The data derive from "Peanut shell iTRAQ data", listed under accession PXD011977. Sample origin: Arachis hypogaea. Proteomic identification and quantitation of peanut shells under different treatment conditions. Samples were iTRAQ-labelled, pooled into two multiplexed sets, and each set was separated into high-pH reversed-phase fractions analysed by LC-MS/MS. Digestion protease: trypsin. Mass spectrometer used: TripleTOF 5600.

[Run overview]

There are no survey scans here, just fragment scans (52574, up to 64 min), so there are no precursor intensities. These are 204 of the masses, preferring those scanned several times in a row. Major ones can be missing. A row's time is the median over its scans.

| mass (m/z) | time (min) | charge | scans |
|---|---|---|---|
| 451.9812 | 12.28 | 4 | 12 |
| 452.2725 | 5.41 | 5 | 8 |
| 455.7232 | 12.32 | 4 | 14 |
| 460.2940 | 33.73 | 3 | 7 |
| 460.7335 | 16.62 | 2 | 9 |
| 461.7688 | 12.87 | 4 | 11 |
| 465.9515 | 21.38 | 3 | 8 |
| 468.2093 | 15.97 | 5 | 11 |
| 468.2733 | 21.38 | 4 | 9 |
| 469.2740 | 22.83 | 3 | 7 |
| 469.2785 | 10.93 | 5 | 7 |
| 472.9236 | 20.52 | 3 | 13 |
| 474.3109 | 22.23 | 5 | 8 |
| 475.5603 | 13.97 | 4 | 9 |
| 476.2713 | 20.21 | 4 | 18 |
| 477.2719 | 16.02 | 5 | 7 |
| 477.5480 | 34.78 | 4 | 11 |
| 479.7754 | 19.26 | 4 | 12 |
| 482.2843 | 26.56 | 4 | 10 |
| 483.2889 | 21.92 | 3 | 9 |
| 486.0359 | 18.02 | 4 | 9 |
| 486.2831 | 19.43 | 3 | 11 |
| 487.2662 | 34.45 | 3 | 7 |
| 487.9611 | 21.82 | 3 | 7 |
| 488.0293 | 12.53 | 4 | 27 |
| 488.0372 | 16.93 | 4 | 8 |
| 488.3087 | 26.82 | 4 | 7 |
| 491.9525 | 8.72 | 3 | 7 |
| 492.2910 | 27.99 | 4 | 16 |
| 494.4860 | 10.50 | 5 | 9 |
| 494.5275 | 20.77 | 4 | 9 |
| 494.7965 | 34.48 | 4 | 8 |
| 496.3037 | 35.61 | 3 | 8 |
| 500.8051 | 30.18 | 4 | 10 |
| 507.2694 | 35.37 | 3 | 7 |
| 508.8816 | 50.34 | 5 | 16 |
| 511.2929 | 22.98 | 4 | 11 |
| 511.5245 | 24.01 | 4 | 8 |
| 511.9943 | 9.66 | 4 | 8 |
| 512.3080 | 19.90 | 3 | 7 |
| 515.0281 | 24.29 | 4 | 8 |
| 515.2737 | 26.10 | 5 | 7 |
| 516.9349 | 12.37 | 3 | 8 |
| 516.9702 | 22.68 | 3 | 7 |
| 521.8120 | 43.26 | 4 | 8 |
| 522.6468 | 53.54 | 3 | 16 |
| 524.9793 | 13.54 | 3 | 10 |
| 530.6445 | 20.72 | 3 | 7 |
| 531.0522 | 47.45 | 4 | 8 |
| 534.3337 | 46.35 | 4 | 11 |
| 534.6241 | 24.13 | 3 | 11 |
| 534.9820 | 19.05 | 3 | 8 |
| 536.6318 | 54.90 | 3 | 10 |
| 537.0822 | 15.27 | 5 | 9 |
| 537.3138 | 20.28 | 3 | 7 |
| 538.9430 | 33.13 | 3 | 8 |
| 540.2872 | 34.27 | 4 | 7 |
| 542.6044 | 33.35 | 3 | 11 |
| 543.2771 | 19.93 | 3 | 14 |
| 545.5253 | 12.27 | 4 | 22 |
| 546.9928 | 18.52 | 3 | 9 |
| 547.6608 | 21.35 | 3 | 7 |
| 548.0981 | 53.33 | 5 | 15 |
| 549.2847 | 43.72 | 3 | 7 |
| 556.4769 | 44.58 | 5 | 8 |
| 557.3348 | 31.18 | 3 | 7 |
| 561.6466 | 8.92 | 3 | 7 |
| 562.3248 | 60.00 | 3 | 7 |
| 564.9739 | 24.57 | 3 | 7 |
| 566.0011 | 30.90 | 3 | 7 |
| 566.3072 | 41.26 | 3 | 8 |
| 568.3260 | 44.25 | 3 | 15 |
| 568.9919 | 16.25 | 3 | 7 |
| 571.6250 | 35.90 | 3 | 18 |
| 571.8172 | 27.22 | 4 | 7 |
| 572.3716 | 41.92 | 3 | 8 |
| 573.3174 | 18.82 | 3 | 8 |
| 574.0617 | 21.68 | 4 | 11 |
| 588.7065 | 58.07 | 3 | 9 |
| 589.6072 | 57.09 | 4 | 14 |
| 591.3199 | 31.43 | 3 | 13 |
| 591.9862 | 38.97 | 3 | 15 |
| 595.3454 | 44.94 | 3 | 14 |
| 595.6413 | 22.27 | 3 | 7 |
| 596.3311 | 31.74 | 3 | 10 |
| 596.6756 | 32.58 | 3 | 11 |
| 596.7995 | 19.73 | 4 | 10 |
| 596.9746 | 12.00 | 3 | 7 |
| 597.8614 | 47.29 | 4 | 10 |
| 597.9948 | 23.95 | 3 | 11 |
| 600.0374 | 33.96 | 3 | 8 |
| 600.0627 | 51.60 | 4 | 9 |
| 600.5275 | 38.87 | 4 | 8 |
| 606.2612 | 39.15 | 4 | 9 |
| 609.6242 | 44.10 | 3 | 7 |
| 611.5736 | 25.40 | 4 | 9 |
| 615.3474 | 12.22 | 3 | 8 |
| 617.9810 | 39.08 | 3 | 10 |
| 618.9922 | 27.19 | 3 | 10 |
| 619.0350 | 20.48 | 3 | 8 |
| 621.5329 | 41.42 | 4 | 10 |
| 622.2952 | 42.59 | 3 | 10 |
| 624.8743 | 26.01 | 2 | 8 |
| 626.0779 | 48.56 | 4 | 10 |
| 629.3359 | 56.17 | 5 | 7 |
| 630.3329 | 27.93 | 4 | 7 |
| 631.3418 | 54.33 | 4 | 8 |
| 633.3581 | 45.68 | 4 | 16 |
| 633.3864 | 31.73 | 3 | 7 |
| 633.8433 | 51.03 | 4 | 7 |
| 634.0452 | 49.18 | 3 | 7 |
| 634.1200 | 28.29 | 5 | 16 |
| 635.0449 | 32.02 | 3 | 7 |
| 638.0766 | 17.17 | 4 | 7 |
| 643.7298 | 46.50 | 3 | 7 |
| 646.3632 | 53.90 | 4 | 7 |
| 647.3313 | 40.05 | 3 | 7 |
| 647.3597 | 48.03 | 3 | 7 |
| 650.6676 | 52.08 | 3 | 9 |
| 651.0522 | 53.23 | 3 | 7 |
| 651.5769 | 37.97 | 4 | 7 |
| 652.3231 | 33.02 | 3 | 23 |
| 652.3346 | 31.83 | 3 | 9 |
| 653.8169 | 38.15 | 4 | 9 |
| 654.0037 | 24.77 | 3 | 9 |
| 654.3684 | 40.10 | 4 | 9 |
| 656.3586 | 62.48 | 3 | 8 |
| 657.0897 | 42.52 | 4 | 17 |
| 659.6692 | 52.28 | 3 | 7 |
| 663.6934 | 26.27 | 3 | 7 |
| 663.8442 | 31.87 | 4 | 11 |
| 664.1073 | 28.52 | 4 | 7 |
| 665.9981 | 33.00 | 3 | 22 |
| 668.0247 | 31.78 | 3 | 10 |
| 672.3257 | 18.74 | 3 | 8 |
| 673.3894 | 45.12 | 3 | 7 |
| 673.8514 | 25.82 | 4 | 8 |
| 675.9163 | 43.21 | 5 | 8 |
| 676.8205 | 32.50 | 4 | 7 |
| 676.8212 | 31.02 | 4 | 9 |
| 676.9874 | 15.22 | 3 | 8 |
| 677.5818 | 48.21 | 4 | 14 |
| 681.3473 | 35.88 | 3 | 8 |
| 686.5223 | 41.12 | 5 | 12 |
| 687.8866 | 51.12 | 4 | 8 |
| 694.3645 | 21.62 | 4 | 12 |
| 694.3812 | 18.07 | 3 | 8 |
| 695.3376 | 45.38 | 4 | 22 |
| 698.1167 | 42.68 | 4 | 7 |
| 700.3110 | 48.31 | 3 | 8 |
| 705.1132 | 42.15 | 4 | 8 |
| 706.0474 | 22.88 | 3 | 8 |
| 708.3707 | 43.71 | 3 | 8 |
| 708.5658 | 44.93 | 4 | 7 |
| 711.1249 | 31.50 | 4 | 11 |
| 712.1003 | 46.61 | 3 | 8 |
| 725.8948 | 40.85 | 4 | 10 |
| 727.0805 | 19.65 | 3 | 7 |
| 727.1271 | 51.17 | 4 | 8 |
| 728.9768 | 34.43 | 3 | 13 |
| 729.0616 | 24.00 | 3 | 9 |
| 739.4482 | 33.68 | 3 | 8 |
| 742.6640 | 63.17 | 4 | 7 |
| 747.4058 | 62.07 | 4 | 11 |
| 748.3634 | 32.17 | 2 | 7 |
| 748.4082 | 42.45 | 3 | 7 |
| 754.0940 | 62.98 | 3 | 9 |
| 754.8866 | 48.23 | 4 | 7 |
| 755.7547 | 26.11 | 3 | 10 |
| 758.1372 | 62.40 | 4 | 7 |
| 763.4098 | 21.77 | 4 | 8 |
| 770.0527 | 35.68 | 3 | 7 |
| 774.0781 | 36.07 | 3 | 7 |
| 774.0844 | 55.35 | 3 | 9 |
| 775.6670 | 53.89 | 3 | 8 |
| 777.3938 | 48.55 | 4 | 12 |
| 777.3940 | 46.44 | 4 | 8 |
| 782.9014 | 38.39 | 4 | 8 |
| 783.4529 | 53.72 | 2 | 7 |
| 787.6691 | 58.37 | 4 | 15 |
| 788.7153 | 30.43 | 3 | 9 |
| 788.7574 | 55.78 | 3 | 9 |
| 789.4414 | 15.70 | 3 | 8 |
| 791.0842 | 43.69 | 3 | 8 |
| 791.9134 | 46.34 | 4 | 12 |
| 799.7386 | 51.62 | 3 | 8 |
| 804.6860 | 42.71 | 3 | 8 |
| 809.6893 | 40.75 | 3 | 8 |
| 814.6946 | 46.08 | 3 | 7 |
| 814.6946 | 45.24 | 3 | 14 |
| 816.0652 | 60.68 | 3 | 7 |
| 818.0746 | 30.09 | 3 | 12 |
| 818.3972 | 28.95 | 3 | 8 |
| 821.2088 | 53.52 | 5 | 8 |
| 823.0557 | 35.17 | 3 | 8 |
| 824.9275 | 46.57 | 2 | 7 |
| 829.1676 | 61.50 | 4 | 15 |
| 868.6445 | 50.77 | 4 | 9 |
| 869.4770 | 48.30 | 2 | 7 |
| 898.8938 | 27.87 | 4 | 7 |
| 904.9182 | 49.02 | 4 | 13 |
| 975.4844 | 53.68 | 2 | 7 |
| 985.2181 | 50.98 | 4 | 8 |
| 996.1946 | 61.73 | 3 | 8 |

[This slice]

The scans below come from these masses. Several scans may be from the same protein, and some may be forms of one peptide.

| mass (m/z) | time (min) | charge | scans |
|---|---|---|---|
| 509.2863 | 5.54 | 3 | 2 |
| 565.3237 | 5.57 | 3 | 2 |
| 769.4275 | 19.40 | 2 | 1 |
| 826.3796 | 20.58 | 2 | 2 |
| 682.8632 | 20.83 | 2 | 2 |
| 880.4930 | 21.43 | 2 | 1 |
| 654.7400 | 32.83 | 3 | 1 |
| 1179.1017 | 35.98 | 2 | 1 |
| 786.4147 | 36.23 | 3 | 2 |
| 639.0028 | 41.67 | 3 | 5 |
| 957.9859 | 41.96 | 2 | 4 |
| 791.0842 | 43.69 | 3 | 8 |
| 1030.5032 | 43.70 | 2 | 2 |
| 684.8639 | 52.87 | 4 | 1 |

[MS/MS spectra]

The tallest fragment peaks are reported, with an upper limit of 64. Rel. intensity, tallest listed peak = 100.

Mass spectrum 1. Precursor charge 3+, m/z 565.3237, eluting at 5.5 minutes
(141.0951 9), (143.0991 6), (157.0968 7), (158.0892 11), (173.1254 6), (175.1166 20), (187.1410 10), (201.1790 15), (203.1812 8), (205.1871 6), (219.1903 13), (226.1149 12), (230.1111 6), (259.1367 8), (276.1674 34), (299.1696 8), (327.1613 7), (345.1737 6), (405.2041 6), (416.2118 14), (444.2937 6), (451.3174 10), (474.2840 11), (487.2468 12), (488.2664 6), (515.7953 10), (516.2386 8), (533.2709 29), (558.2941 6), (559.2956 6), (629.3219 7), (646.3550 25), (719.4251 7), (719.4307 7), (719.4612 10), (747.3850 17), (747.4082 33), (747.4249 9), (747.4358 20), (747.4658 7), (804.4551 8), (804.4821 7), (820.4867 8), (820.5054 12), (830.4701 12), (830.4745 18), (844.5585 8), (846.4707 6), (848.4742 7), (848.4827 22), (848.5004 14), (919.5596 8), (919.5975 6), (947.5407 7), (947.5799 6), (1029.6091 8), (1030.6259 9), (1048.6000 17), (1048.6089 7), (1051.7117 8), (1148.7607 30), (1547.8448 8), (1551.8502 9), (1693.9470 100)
Marked peaks: 175.12 y_1 +R, 276.17 y_2 +T, 405.20 y_3 +E, 533.27 y_4 +Q, 646.36 y_5 +I, 747.41 y_6 +T, 846.47 y_7 +V, 747.44 b_5, 848.48 b_6 +T, 947.54 b_7 +V, 474.28 b_7^2+, 1048.61 b_8 +T, 259.14 y_2-17, 516.24 y_4-17, 629.32 y_5-17, 830.47 b_6-18, 515.80 b_8-18^2+, 919.56 a_7, 1693.95 p
Proposed peptide: (+304.21)-RASGATVTIQETR - 99%
Protein: K Homology domain-containing protein (Ahy_A06g027533, A0A445CP08)

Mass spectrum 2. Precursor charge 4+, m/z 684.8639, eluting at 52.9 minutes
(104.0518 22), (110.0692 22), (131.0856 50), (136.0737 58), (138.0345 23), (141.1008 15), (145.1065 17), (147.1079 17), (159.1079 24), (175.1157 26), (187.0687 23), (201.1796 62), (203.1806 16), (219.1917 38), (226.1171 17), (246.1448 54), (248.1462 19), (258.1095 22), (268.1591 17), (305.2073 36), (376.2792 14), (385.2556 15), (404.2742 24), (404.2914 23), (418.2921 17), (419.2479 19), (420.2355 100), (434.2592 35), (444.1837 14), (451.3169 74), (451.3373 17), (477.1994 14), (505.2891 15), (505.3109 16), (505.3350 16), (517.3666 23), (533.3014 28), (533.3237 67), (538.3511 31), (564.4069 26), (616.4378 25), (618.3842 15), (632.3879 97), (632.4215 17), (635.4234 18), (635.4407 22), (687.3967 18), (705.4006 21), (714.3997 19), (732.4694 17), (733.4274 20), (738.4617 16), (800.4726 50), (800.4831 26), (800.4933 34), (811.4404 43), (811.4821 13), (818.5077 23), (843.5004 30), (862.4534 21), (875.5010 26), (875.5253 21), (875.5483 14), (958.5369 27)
Marked peaks: 451.32 y_1 +K(+304.21), 538.35 y_2 +S, 958.54 y_6, 434.26 b_1 +(+304.21)-E, 505.29 b_2 +A, 618.38 b_3 +L, 705.40 b_4 +S, 818.51 b_5 +L, 875.53 b_6 +G, 687.40 b_4-18, 800.48 b_5-18, 136.07 immonium Y
Proposed peptide: (+304.21)-EALSLGLVNYFVPAGEAYSK(+304.21) - 90%
Protein: Methylglutaconyl-CoA hydratase (Ahy_B01g054573, A0A445AU26)

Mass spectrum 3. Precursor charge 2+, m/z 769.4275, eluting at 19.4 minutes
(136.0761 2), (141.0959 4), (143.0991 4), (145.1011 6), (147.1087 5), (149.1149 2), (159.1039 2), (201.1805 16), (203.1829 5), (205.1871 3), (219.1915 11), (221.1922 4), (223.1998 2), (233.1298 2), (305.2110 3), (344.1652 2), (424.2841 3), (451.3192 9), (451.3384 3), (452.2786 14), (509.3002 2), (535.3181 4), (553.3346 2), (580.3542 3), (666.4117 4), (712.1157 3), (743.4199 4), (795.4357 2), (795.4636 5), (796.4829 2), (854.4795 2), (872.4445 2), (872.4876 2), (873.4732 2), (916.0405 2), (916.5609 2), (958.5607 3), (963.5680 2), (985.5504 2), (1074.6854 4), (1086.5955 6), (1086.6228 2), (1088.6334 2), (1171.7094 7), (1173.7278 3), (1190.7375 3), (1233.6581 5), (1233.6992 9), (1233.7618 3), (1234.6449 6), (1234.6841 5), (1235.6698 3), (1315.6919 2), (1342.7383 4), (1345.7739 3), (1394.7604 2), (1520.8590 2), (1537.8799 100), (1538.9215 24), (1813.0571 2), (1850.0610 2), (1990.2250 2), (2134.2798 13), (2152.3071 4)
Marked peaks: 451.32 y_1 +K(+304.21), 580.35 y_2 +E, 743.42 y_3 +Y, 985.55 y_5 +IE, 1086.60 y_6 +T, 452.28 b_1 +(+304.21)-F, 553.33 b_2 +T, 666.41 b_3 +I, 795.46 b_4 +E, 535.32 b_2-18, 424.28 a_1, 136.08 immonium Y, 305.21 intact tag
Proposed peptide: (+304.21)-FTIEYEK(+304.21) - 99%
Protein: Bet v I/Major latex protein domain-containing protein (Ahy_A07g031744, A0A445C4U8)

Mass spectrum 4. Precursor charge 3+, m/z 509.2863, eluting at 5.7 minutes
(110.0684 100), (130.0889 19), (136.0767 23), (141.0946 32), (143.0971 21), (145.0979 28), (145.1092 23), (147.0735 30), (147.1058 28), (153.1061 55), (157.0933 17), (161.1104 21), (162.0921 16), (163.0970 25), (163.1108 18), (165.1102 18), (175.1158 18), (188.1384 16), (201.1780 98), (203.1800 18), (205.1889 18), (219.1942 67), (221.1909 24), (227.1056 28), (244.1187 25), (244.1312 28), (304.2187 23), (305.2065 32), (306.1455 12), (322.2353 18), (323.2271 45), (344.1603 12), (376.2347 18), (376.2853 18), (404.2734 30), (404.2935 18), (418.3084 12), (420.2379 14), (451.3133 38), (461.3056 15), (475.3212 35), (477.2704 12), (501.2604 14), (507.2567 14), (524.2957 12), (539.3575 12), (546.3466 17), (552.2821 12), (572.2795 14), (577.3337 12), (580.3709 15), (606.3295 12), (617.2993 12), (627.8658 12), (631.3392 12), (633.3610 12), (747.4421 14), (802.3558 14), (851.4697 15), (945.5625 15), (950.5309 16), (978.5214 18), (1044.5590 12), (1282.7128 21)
Marked peaks: 147.07 y_1 +Q, 244.13 y_2 +P, 552.28 y_5 +PPN, 404.27 b_1 +(+304.21)-V, 475.32 b_2 +A, 546.35 b_3 +A, 1282.71 b_10, 227.11 y_2-17, 633.36 b_10-17^2+, 376.29 a_1
Proposed peptide: (+304.21)-VAAANSRPPNPQ - 95%
Protein: pyruvate decarboxylase (Ahy_A10g051169, A0A445BBS5)

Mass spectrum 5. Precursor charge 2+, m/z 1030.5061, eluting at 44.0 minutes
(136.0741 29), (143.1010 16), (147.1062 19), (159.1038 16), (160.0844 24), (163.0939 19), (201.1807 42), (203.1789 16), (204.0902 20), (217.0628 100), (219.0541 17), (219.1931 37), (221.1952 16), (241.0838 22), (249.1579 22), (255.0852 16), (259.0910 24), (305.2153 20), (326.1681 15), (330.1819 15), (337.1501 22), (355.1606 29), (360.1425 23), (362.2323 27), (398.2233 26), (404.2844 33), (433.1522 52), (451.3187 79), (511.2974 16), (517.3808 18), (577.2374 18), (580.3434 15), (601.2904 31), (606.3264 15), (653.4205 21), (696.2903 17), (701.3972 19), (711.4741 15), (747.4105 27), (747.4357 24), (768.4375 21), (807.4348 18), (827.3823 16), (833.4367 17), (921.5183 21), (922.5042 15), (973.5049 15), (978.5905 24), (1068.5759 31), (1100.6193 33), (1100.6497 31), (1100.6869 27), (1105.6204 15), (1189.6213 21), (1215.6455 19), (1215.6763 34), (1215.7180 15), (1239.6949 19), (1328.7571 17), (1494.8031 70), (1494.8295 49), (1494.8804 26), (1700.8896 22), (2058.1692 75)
Marked peaks: 451.32 y_1 +K(+304.21), 711.47 y_3 +FL, 1100.62 y_6 +PYE, 1215.65 y_7 +D, 1328.76 y_8 +I, 1700.89 y_12, 259.09 b_2 +(+42.01)-SE, 360.14 b_3 +T, 241.08 b_2-18, 827.38 b_8-18, 136.07 immonium Y
Proposed peptide: (+42.01)-SETPSSTIDPYEFLK(+304.21) - 85% or none of these - 15%
Protein: Alpha/beta hydrolase fold-3 domain-containing protein (Ahy_A02g006168, A0A445E9G6)

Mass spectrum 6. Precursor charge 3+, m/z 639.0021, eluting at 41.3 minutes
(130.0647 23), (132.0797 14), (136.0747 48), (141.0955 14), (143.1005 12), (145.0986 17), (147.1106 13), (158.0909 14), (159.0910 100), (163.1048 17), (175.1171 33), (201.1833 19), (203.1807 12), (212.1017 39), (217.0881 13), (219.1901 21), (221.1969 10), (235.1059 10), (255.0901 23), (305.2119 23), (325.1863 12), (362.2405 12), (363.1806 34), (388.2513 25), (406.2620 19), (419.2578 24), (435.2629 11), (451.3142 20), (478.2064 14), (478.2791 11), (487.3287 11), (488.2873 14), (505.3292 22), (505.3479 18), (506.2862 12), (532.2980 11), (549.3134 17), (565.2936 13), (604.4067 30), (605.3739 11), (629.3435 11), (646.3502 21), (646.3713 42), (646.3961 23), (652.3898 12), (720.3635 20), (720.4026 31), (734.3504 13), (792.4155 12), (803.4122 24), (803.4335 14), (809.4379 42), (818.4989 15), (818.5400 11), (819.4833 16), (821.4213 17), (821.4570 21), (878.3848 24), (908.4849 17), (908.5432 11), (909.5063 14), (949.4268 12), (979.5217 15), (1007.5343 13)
Marked peaks: 175.12 y_1 +R, 435.26 y_3 +LF, 549.31 y_4 +N, 646.37 y_5 +P, 809.44 y_6 +Y, 908.48 y_7 +V, 419.26 b_1 +(+304.21)-N, 506.29 b_2 +S, 821.42 b_5 +VDT, 158.09 y_1-17, 532.30 y_4-17, 629.34 y_5-17, 792.42 y_6-17, 803.41 b_5-18, 325.19 internal-PNL, 136.07 immonium Y, 159.09 immonium W, 305.21 intact tag
Proposed peptide: (+304.21)-NSVDTWVYPNLFR - 99%
Protein: 4-alpha-glucanotransferase (Ahy_B06g083622, A0A444YQ95)

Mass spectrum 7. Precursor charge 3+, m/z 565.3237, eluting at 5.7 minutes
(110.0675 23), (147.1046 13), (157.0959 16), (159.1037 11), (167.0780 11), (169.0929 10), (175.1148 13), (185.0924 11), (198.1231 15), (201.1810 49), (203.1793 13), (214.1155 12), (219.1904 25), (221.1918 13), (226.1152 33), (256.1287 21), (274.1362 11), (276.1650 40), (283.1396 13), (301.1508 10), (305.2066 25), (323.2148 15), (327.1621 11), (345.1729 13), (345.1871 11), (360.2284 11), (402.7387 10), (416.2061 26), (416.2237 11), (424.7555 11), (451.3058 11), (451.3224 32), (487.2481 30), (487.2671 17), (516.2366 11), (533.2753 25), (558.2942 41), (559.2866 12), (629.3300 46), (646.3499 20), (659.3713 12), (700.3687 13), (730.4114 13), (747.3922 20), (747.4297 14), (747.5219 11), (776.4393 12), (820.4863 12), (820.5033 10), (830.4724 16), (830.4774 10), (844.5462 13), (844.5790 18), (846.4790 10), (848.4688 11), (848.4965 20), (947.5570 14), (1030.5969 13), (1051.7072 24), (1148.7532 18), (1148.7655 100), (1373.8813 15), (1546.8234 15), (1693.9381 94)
The same precursor as scan 1 and at about the same time. The peaks in common include scan 1's b_5, b_6, b_7, y_2, y_4, y_5, y_6 and y_7.
Marked peaks: 276.17 y_2 +TR, 533.28 y_4 +QE, 646.35 y_5 +I, 747.39 y_6 +T, 846.48 y_7 +V, 747.43 b_5, 848.50 b_6 +T, 424.76 b_6^2+, 947.56 b_7 +V, 516.24 y_4-17, 629.33 y_5-17, 659.37 b_4-17, 730.41 b_5-17, 830.48 b_6-18, 1030.60 b_8-18, 1693.94 p
Proposed peptide: (+304.21)-RASGATVTIQETR - 99%
Protein: K Homology domain-containing protein (Ahy_A06g027533, A0A445CP08)

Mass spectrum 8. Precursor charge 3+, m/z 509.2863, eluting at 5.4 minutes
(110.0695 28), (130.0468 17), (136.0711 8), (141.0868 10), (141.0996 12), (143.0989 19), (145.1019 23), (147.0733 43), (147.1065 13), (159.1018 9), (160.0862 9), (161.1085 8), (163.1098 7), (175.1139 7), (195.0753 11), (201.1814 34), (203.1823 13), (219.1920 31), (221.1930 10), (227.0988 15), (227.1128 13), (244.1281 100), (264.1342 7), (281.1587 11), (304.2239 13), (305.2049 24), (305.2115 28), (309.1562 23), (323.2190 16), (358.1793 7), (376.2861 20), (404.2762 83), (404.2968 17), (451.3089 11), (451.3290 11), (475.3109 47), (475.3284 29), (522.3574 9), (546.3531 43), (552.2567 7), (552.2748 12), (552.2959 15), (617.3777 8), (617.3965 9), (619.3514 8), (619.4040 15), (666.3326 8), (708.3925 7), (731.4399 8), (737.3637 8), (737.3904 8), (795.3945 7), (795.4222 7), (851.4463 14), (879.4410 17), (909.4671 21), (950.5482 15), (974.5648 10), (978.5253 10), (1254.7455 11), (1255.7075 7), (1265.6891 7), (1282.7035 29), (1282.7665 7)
Same precursor as scan 4 and at about the same time. Recurring here: scan 4's b_1, b_2, b_3, b_10, y_2 and y_5.
Marked peaks: 244.13 y_2 +PQ, 552.27 y_5 +PPN, 708.39 y_6 +R, 795.42 y_7 +S, 909.47 y_8 +N, 404.28 b_1 +(+304.21)-V, 475.31 b_2 +A, 546.35 b_3 +A, 617.40 b_4 +A, 731.44 b_5 +N, 974.56 b_7 +SR, 1282.70 b_10 +PPN, 227.10 y_2-17, 1265.69 b_10-17, 376.29 a_1, 309.16 internal-PPN, 358.18 internal-NSR, 305.21 intact tag
Proposed peptide: (+304.21)-VAAANSRPPNPQ - 99%
Protein: pyruvate decarboxylase (Ahy_A10g051169, A0A445BBS5)

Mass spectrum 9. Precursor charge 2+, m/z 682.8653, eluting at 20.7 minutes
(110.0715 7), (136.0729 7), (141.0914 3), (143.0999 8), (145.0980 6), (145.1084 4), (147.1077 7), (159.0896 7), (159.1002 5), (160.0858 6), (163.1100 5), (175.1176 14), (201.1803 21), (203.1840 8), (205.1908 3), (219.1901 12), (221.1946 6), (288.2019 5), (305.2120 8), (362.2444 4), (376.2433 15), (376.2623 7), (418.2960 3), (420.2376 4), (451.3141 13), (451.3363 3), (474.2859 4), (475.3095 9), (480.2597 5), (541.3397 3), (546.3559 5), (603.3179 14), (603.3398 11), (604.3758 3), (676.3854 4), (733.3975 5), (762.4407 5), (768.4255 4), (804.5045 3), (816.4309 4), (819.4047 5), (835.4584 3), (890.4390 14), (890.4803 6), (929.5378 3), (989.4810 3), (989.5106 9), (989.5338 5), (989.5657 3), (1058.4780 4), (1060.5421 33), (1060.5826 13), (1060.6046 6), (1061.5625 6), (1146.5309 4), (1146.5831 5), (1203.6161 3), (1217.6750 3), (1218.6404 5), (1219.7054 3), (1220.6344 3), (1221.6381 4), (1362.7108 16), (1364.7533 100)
Marked peaks: 175.12 y_1 +R, 288.20 y_2 +L, 474.29 y_3 +W, 603.32 y_4 +E, 819.40 y_6 +TD, 890.44 y_7 +A, 989.51 y_8 +V, 376.24 b_1 +(+304.21)-A, 475.31 b_2 +V, 546.36 b_3 +A, 762.44 b_5 +TD, 1364.75 p, 159.09 immonium W, 305.21 intact tag
Proposed peptide: (+304.21)-AVATDEWLR - 99%
Protein: NADH:ubiquinone reductase (non-electrogenic) (Ahy_A02g005816, A0A445E8H6)

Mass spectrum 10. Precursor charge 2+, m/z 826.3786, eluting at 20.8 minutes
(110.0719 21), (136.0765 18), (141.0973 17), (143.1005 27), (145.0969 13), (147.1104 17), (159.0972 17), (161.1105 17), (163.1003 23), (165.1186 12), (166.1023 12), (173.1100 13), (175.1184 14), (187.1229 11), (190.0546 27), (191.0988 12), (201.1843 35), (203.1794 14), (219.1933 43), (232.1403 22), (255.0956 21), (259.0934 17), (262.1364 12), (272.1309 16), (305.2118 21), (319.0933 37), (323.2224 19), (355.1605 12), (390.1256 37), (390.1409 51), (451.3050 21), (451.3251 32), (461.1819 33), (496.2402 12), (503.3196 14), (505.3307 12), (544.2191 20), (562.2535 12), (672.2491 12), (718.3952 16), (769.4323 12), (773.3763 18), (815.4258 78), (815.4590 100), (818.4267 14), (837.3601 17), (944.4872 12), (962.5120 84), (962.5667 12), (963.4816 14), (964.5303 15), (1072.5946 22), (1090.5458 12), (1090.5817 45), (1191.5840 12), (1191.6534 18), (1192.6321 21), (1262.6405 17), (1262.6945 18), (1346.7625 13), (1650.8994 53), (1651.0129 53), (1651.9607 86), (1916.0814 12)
Marked peaks: 175.12 y_1 +R, 232.14 y_2 +G, 718.40 y_8, 815.43 y_9 +P, 962.51 y_10 +F, 1090.58 y_11 +Q, 1262.64 y_13 +AT, 190.05 b_1 +(+42.01)-M(+15.99), 319.09 b_2 +E, 390.13 b_3 +A, 837.36 b_7, 944.49 y_10-18, 255.10 b_2-64
Proposed peptide: (+42.01)-M(+15.99)EAATQFPGSAGTLGR - 99%
Protein: pyruvate decarboxylase (Ahy_A10g051169, A0A445BBS5)

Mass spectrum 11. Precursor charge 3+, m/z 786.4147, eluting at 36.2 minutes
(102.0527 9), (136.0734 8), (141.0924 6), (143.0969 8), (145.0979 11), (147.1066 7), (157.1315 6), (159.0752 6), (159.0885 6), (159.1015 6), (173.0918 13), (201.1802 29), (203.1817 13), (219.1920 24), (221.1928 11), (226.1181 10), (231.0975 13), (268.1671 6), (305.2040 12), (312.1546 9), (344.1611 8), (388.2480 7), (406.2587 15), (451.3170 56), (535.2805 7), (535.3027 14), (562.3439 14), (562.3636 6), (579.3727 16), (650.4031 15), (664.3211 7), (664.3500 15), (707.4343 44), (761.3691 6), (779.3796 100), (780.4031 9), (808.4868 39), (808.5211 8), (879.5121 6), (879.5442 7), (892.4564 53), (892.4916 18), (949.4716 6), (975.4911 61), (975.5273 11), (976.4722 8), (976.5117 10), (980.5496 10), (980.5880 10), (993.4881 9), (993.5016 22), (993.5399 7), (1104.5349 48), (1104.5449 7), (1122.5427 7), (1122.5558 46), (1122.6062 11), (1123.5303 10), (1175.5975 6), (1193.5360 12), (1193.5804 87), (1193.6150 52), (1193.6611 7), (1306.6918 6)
Marked peaks: 451.32 y_1 +K(+304.21), 579.37 y_2 +Q, 650.40 y_3 +A, 707.43 y_4 +G, 808.49 y_5 +T, 879.51 y_6 +A, 980.55 y_7 +T, 976.51 y_16^2+, 406.26 b_1 +(+304.21)-T, 535.30 b_2 +E, 664.35 b_3 +E, 779.38 b_4 +D, 892.46 b_5 +L, 993.50 b_6 +T, 1122.54 b_7 +E, 1193.58 b_8 +A, 1306.69 b_9 +I, 562.34 y_2-17, 761.37 b_4-18, 975.49 b_6-18, 1104.53 b_7-18, 145.10 internal-AT-28, 159.08 internal-TG, 173.09 internal-AT, 231.10 internal-TE
Proposed peptide: (+304.21)-TEEDLTEAIATATGAQK(+304.21) - 99%
Protein: pyruvate decarboxylase (Ahy_A10g051169, A0A445BBS5)

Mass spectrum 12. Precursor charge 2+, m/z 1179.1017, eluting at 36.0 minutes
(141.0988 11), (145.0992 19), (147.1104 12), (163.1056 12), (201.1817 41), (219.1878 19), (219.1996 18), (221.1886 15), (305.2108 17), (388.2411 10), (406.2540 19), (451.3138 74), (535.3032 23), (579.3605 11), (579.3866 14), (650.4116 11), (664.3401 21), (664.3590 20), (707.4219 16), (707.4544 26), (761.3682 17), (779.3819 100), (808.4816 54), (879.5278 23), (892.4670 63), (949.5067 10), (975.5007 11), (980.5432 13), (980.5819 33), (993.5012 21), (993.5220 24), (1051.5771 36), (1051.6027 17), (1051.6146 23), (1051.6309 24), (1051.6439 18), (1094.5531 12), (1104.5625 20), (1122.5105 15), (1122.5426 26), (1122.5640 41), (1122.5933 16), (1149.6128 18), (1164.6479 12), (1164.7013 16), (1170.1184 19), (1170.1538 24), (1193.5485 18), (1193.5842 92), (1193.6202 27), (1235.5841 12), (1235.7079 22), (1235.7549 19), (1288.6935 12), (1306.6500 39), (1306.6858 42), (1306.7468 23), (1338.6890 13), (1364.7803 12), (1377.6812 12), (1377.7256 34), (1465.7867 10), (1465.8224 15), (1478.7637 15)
The same neutral mass as scan 11, in a different charge state and at about the same time. Recurring here: scan 11's b_8, b_9, y_1, y_2, y_3, y_4, y_5 and y_6.
Marked peaks: 451.31 y_1 +K(+304.21), 579.39 y_2 +Q, 650.41 y_3 +A, 707.42 y_4 +G, 808.48 y_5 +T, 879.53 y_6 +A, 980.58 y_7 +T, 1051.60 y_8 +A, 1164.70 y_9 +I, 1235.71 y_10 +A, 1364.78 y_11 +E, 1465.82 y_12 +T, 406.25 b_1 +(+304.21)-T, 535.30 b_2 +E, 664.34 b_3 +E, 779.38 b_4 +D, 892.47 b_5 +L, 993.50 b_6 +T, 1122.54 b_7 +E, 1193.58 b_8 +A, 1306.69 b_9 +I, 1377.73 b_10 +A, 1478.76 b_11 +T, 761.37 b_4-18, 975.50 b_6-18, 1094.55 a_7, 1170.12 p-18^2+, 305.21 intact tag
Proposed peptide: (+304.21)-TEEDLTEAIATATGAQK(+304.21) - 99%
Protein: pyruvate decarboxylase (Ahy_A10g051169, A0A445BBS5)

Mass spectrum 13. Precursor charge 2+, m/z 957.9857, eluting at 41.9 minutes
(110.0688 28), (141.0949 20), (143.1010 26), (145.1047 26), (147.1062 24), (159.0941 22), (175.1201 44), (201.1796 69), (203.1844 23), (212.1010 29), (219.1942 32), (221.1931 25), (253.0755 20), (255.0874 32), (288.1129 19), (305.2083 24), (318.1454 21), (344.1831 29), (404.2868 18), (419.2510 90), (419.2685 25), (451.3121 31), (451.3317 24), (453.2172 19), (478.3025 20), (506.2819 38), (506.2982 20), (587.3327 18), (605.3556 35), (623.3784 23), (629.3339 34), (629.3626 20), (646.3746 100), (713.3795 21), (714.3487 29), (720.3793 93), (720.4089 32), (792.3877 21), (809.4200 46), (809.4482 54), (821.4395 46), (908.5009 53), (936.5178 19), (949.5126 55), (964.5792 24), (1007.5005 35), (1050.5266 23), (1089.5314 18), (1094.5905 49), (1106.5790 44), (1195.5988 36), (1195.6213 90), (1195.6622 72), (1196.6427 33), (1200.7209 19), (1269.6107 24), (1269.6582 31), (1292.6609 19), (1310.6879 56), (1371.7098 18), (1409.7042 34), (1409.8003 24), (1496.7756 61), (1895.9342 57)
The same neutral mass as scan 6, at another charge. The peaks in common include that scan's b_1, b_2, b_5, y_1, y_5, y_6 and y_7.
Marked peaks: 175.12 y_1 +R, 646.37 y_5, 809.42 y_6 +Y, 908.50 y_7 +V, 1094.59 y_8 +W, 1195.62 y_9 +T, 1409.70 y_11 +VD, 1496.78 y_12 +S, 419.25 b_1 +(+304.21)-N, 506.28 b_2 +S, 605.36 b_3 +V, 720.38 b_4 +D, 821.44 b_5 +T, 1007.50 b_6 +W, 1106.58 b_7 +V, 1269.66 b_8 +Y, 629.33 y_5-17, 1292.66 y_10-18, 1089.53 b_7-17, 212.10 internal-PN, 159.09 immonium W
Proposed peptide: (+304.21)-NSVDTWVYPNLFR - 99%
Protein: 4-alpha-glucanotransferase (Ahy_B06g083622, A0A444YQ95)

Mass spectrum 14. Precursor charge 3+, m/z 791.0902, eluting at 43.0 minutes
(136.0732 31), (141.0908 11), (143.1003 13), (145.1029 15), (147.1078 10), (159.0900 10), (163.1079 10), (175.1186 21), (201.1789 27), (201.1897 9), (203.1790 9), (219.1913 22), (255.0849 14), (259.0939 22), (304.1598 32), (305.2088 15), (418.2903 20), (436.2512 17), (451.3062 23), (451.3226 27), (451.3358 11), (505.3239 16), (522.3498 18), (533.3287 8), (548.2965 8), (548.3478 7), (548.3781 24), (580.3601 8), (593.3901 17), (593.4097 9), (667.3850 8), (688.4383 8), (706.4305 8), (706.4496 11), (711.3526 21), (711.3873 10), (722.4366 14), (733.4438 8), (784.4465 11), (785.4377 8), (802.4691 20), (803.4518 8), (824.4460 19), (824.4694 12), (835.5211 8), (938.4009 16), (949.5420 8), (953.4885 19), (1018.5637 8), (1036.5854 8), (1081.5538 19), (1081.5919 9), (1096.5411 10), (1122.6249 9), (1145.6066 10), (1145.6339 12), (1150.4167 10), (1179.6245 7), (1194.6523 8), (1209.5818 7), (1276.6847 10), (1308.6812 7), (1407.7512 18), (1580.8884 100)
Marked peaks: 451.32 y_1 +K(+304.21), 522.35 y_2 +A, 593.39 y_3 +A, 722.44 y_4 +E, 835.52 y_5 +L, 548.30 b_2 +(+304.21)-EN, 711.35 b_3 +Y, 824.45 b_4 +I, 953.49 b_5 +E, 1081.55 b_6 +Q, 1194.65 b_7 +L, 1308.68 b_8 +N, 1407.75 b_9 +V, 505.32 y_2-17, 785.44 p-17^3+, 136.07 immonium Y
Proposed peptide: (+304.21)-ENYIEQLNVELEAAK(+304.21) - 99%
Protein: WEB family protein (Ahy_A05g024893, A0A445D6Z3)

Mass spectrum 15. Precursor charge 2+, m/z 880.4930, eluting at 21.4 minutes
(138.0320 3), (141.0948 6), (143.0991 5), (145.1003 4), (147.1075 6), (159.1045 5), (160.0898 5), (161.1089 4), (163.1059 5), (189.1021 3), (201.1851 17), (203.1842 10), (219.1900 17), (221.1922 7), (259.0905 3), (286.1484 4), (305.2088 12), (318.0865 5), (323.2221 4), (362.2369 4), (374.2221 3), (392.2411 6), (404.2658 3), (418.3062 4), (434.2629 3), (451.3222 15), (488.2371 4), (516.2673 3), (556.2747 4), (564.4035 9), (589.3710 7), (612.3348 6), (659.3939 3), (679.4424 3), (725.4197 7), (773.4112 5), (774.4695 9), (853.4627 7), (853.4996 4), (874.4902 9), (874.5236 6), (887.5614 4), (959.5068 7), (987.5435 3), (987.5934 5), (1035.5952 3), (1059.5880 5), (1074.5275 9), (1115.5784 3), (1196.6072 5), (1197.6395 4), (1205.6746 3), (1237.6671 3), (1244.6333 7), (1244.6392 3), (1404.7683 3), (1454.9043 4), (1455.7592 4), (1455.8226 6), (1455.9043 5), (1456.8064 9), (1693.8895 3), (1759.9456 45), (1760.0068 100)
Marked peaks: 451.32 y_1 +K(+304.21), 564.40 y_2 +L, 679.44 y_3 +D, 1035.60 y_6 +QVE, 392.24 b_1 +(+304.21)-S, 612.33 b_3 +YG, 725.42 b_4 +L, 853.46 b_5 +Q, 1196.61 b_8 +VED, 1760.01 p
Proposed peptide: (+304.21)-SYGLQVEDLK(+304.21) - 90%
Protein: WEB family protein (Ahy_A05g024893, A0A445D6Z3)

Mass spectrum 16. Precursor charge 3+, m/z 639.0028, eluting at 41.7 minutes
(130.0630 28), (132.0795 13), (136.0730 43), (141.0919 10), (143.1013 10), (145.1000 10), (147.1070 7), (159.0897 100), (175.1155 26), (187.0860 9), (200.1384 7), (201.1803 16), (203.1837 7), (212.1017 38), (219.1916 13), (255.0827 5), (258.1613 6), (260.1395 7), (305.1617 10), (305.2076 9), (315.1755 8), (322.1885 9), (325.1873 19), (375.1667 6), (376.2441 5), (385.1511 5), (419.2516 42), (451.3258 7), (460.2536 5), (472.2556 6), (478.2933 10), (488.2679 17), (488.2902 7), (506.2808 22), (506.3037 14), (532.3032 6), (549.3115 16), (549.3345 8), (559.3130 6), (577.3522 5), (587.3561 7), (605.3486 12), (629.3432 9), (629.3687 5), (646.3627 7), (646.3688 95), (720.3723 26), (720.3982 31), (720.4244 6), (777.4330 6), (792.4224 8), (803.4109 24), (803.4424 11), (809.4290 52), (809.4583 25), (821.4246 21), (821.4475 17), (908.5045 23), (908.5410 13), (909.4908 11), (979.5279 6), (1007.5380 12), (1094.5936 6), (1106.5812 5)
The same precursor as scan 6 and at about the same time. The peaks in common include scan 6's b_1, b_2, b_5, y_1, y_4, y_5, y_6 and y_7.
Marked peaks: 175.12 y_1 +R, 322.19 y_2 +F, 549.31 y_4 +NL, 646.37 y_5 +P, 809.43 y_6 +Y, 908.50 y_7 +V, 1094.59 y_8 +W, 419.25 b_1 +(+304.21)-N, 506.28 b_2 +S, 605.35 b_3 +V, 720.37 b_4 +D, 821.42 b_5 +T, 1106.58 b_7 +WV, 305.16 y_2-17, 629.34 y_5-17, 315.18 y_5-17^2+, 488.27 b_2-18, 587.36 b_3-18, 803.41 b_5-18, 478.29 a_2, 577.35 a_3, 212.10 internal-PN, 325.19 internal-PNL, 375.17 internal-YPN, 472.26 internal-PNLF, 136.07 immonium Y, 159.09 immonium W
Proposed peptide: (+304.21)-NSVDTWVYPNLFR - 99%
Protein: 4-alpha-glucanotransferase (Ahy_B06g083622, A0A444YQ95)

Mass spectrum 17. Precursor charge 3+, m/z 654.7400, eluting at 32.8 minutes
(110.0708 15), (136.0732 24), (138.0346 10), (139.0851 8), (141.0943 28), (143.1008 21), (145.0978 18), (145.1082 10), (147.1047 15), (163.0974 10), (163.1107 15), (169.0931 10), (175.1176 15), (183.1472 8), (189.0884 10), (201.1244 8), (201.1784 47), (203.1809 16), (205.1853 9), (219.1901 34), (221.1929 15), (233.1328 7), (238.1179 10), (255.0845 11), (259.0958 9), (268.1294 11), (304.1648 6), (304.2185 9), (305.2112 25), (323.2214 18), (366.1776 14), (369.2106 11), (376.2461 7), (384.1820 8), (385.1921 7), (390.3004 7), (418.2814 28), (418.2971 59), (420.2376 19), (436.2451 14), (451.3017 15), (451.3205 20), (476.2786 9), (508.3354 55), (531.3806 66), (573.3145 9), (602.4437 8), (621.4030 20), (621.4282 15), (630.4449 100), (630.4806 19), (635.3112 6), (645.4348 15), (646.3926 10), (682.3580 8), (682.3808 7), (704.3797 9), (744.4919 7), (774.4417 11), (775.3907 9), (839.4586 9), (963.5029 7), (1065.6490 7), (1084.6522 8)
Marked peaks: 451.32 y_1 +K(+304.21), 508.34 y_2 +G, 621.43 y_3 +I, 418.30 b_1 +(+304.21)-L, 531.38 b_2 +L, 630.44 b_3 +V, 1084.65 b_8, 390.30 a_1, 602.44 a_3, 305.21 intact tag
Proposed peptide: (+304.21)-LLVPASQAGSLIGK(+304.21) - 50% or (+304.21)-ILVPASQAGSLIGK(+304.21) - 50%
Protein: K Homology domain-containing protein (Ahy_A06g027533, A0A445CP08)

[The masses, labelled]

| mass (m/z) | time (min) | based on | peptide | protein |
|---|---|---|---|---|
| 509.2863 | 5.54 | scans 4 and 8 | (+304.21)-VAAANSRPPNPQ | pyruvate decarboxylase (A0A445BBS5) |
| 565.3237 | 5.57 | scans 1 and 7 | (+304.21)-RASGATVTIQETR | K Homology domain-containing protein (A0A445CP08) |
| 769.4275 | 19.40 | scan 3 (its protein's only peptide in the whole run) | (+304.21)-FTIEYEK(+304.21) | Bet v I/Major latex protein domain-containing protein (A0A445C4U8) (rests on one peptide) |
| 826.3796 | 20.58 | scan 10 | (+42.01)-M(+15.99)EAATQFPGSAGTLGR | pyruvate decarboxylase (A0A445BBS5) |
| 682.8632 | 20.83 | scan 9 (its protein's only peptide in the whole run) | (+304.21)-AVATDEWLR | NADH:ubiquinone reductase (non-electrogenic) (A0A445E8H6) (rests on one peptide) |
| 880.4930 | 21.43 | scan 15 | (+304.21)-SYGLQVEDLK(+304.21) | WEB family protein (A0A445D6Z3) |
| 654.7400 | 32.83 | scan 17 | (+304.21)-LLVPASQAGSLIGK(+304.21) (I or L uncertain) | K Homology domain-containing protein (A0A445CP08) |
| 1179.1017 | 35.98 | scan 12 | (+304.21)-TEEDLTEAIATATGAQK(+304.21) | pyruvate decarboxylase (A0A445BBS5) |
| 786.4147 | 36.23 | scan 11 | (+304.21)-TEEDLTEAIATATGAQK(+304.21) | pyruvate decarboxylase (A0A445BBS5) |
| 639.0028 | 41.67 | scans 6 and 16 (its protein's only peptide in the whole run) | (+304.21)-NSVDTWVYPNLFR | 4-alpha-glucanotransferase (A0A444YQ95) (rests on one peptide) |
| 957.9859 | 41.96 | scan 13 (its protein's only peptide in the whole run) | (+304.21)-NSVDTWVYPNLFR | 4-alpha-glucanotransferase (A0A444YQ95) (rests on one peptide) |
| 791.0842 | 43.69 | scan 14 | (+304.21)-ENYIEQLNVELEAAK(+304.21) | WEB family protein (A0A445D6Z3) |
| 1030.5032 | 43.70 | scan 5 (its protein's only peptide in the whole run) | (+42.01)-SETPSSTIDPYEFLK(+304.21) | Alpha/beta hydrolase fold-3 domain-containing protein (A0A445E9G6) (rests on one peptide) |
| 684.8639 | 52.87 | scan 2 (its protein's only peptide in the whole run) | (+304.21)-EALSLGLVNYFVPAGEAYSK(+304.21) | Methylglutaconyl-CoA hydratase (A0A445AU26) (rests on one peptide) |

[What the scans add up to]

- Scans 1, 7 and 17: 2 peptides of K Homology domain-containing protein (Ahy_A06g027533, A0A445CP08). These scans cover residues 199-212 and 405-417 of its 506 residues.
- Scans 4, 8, 10, 11 and 12: 3 peptides of pyruvate decarboxylase (Ahy_A10g051169, A0A445BBS5). These scans cover residues 1-16, 521-537 and 563-574 of its 574 residues.
- Scans 14 and 15: 2 peptides of WEB family protein (Ahy_A05g024893, A0A445D6Z3). These scans cover residues 317-331 and 518-527 of its 846 residues.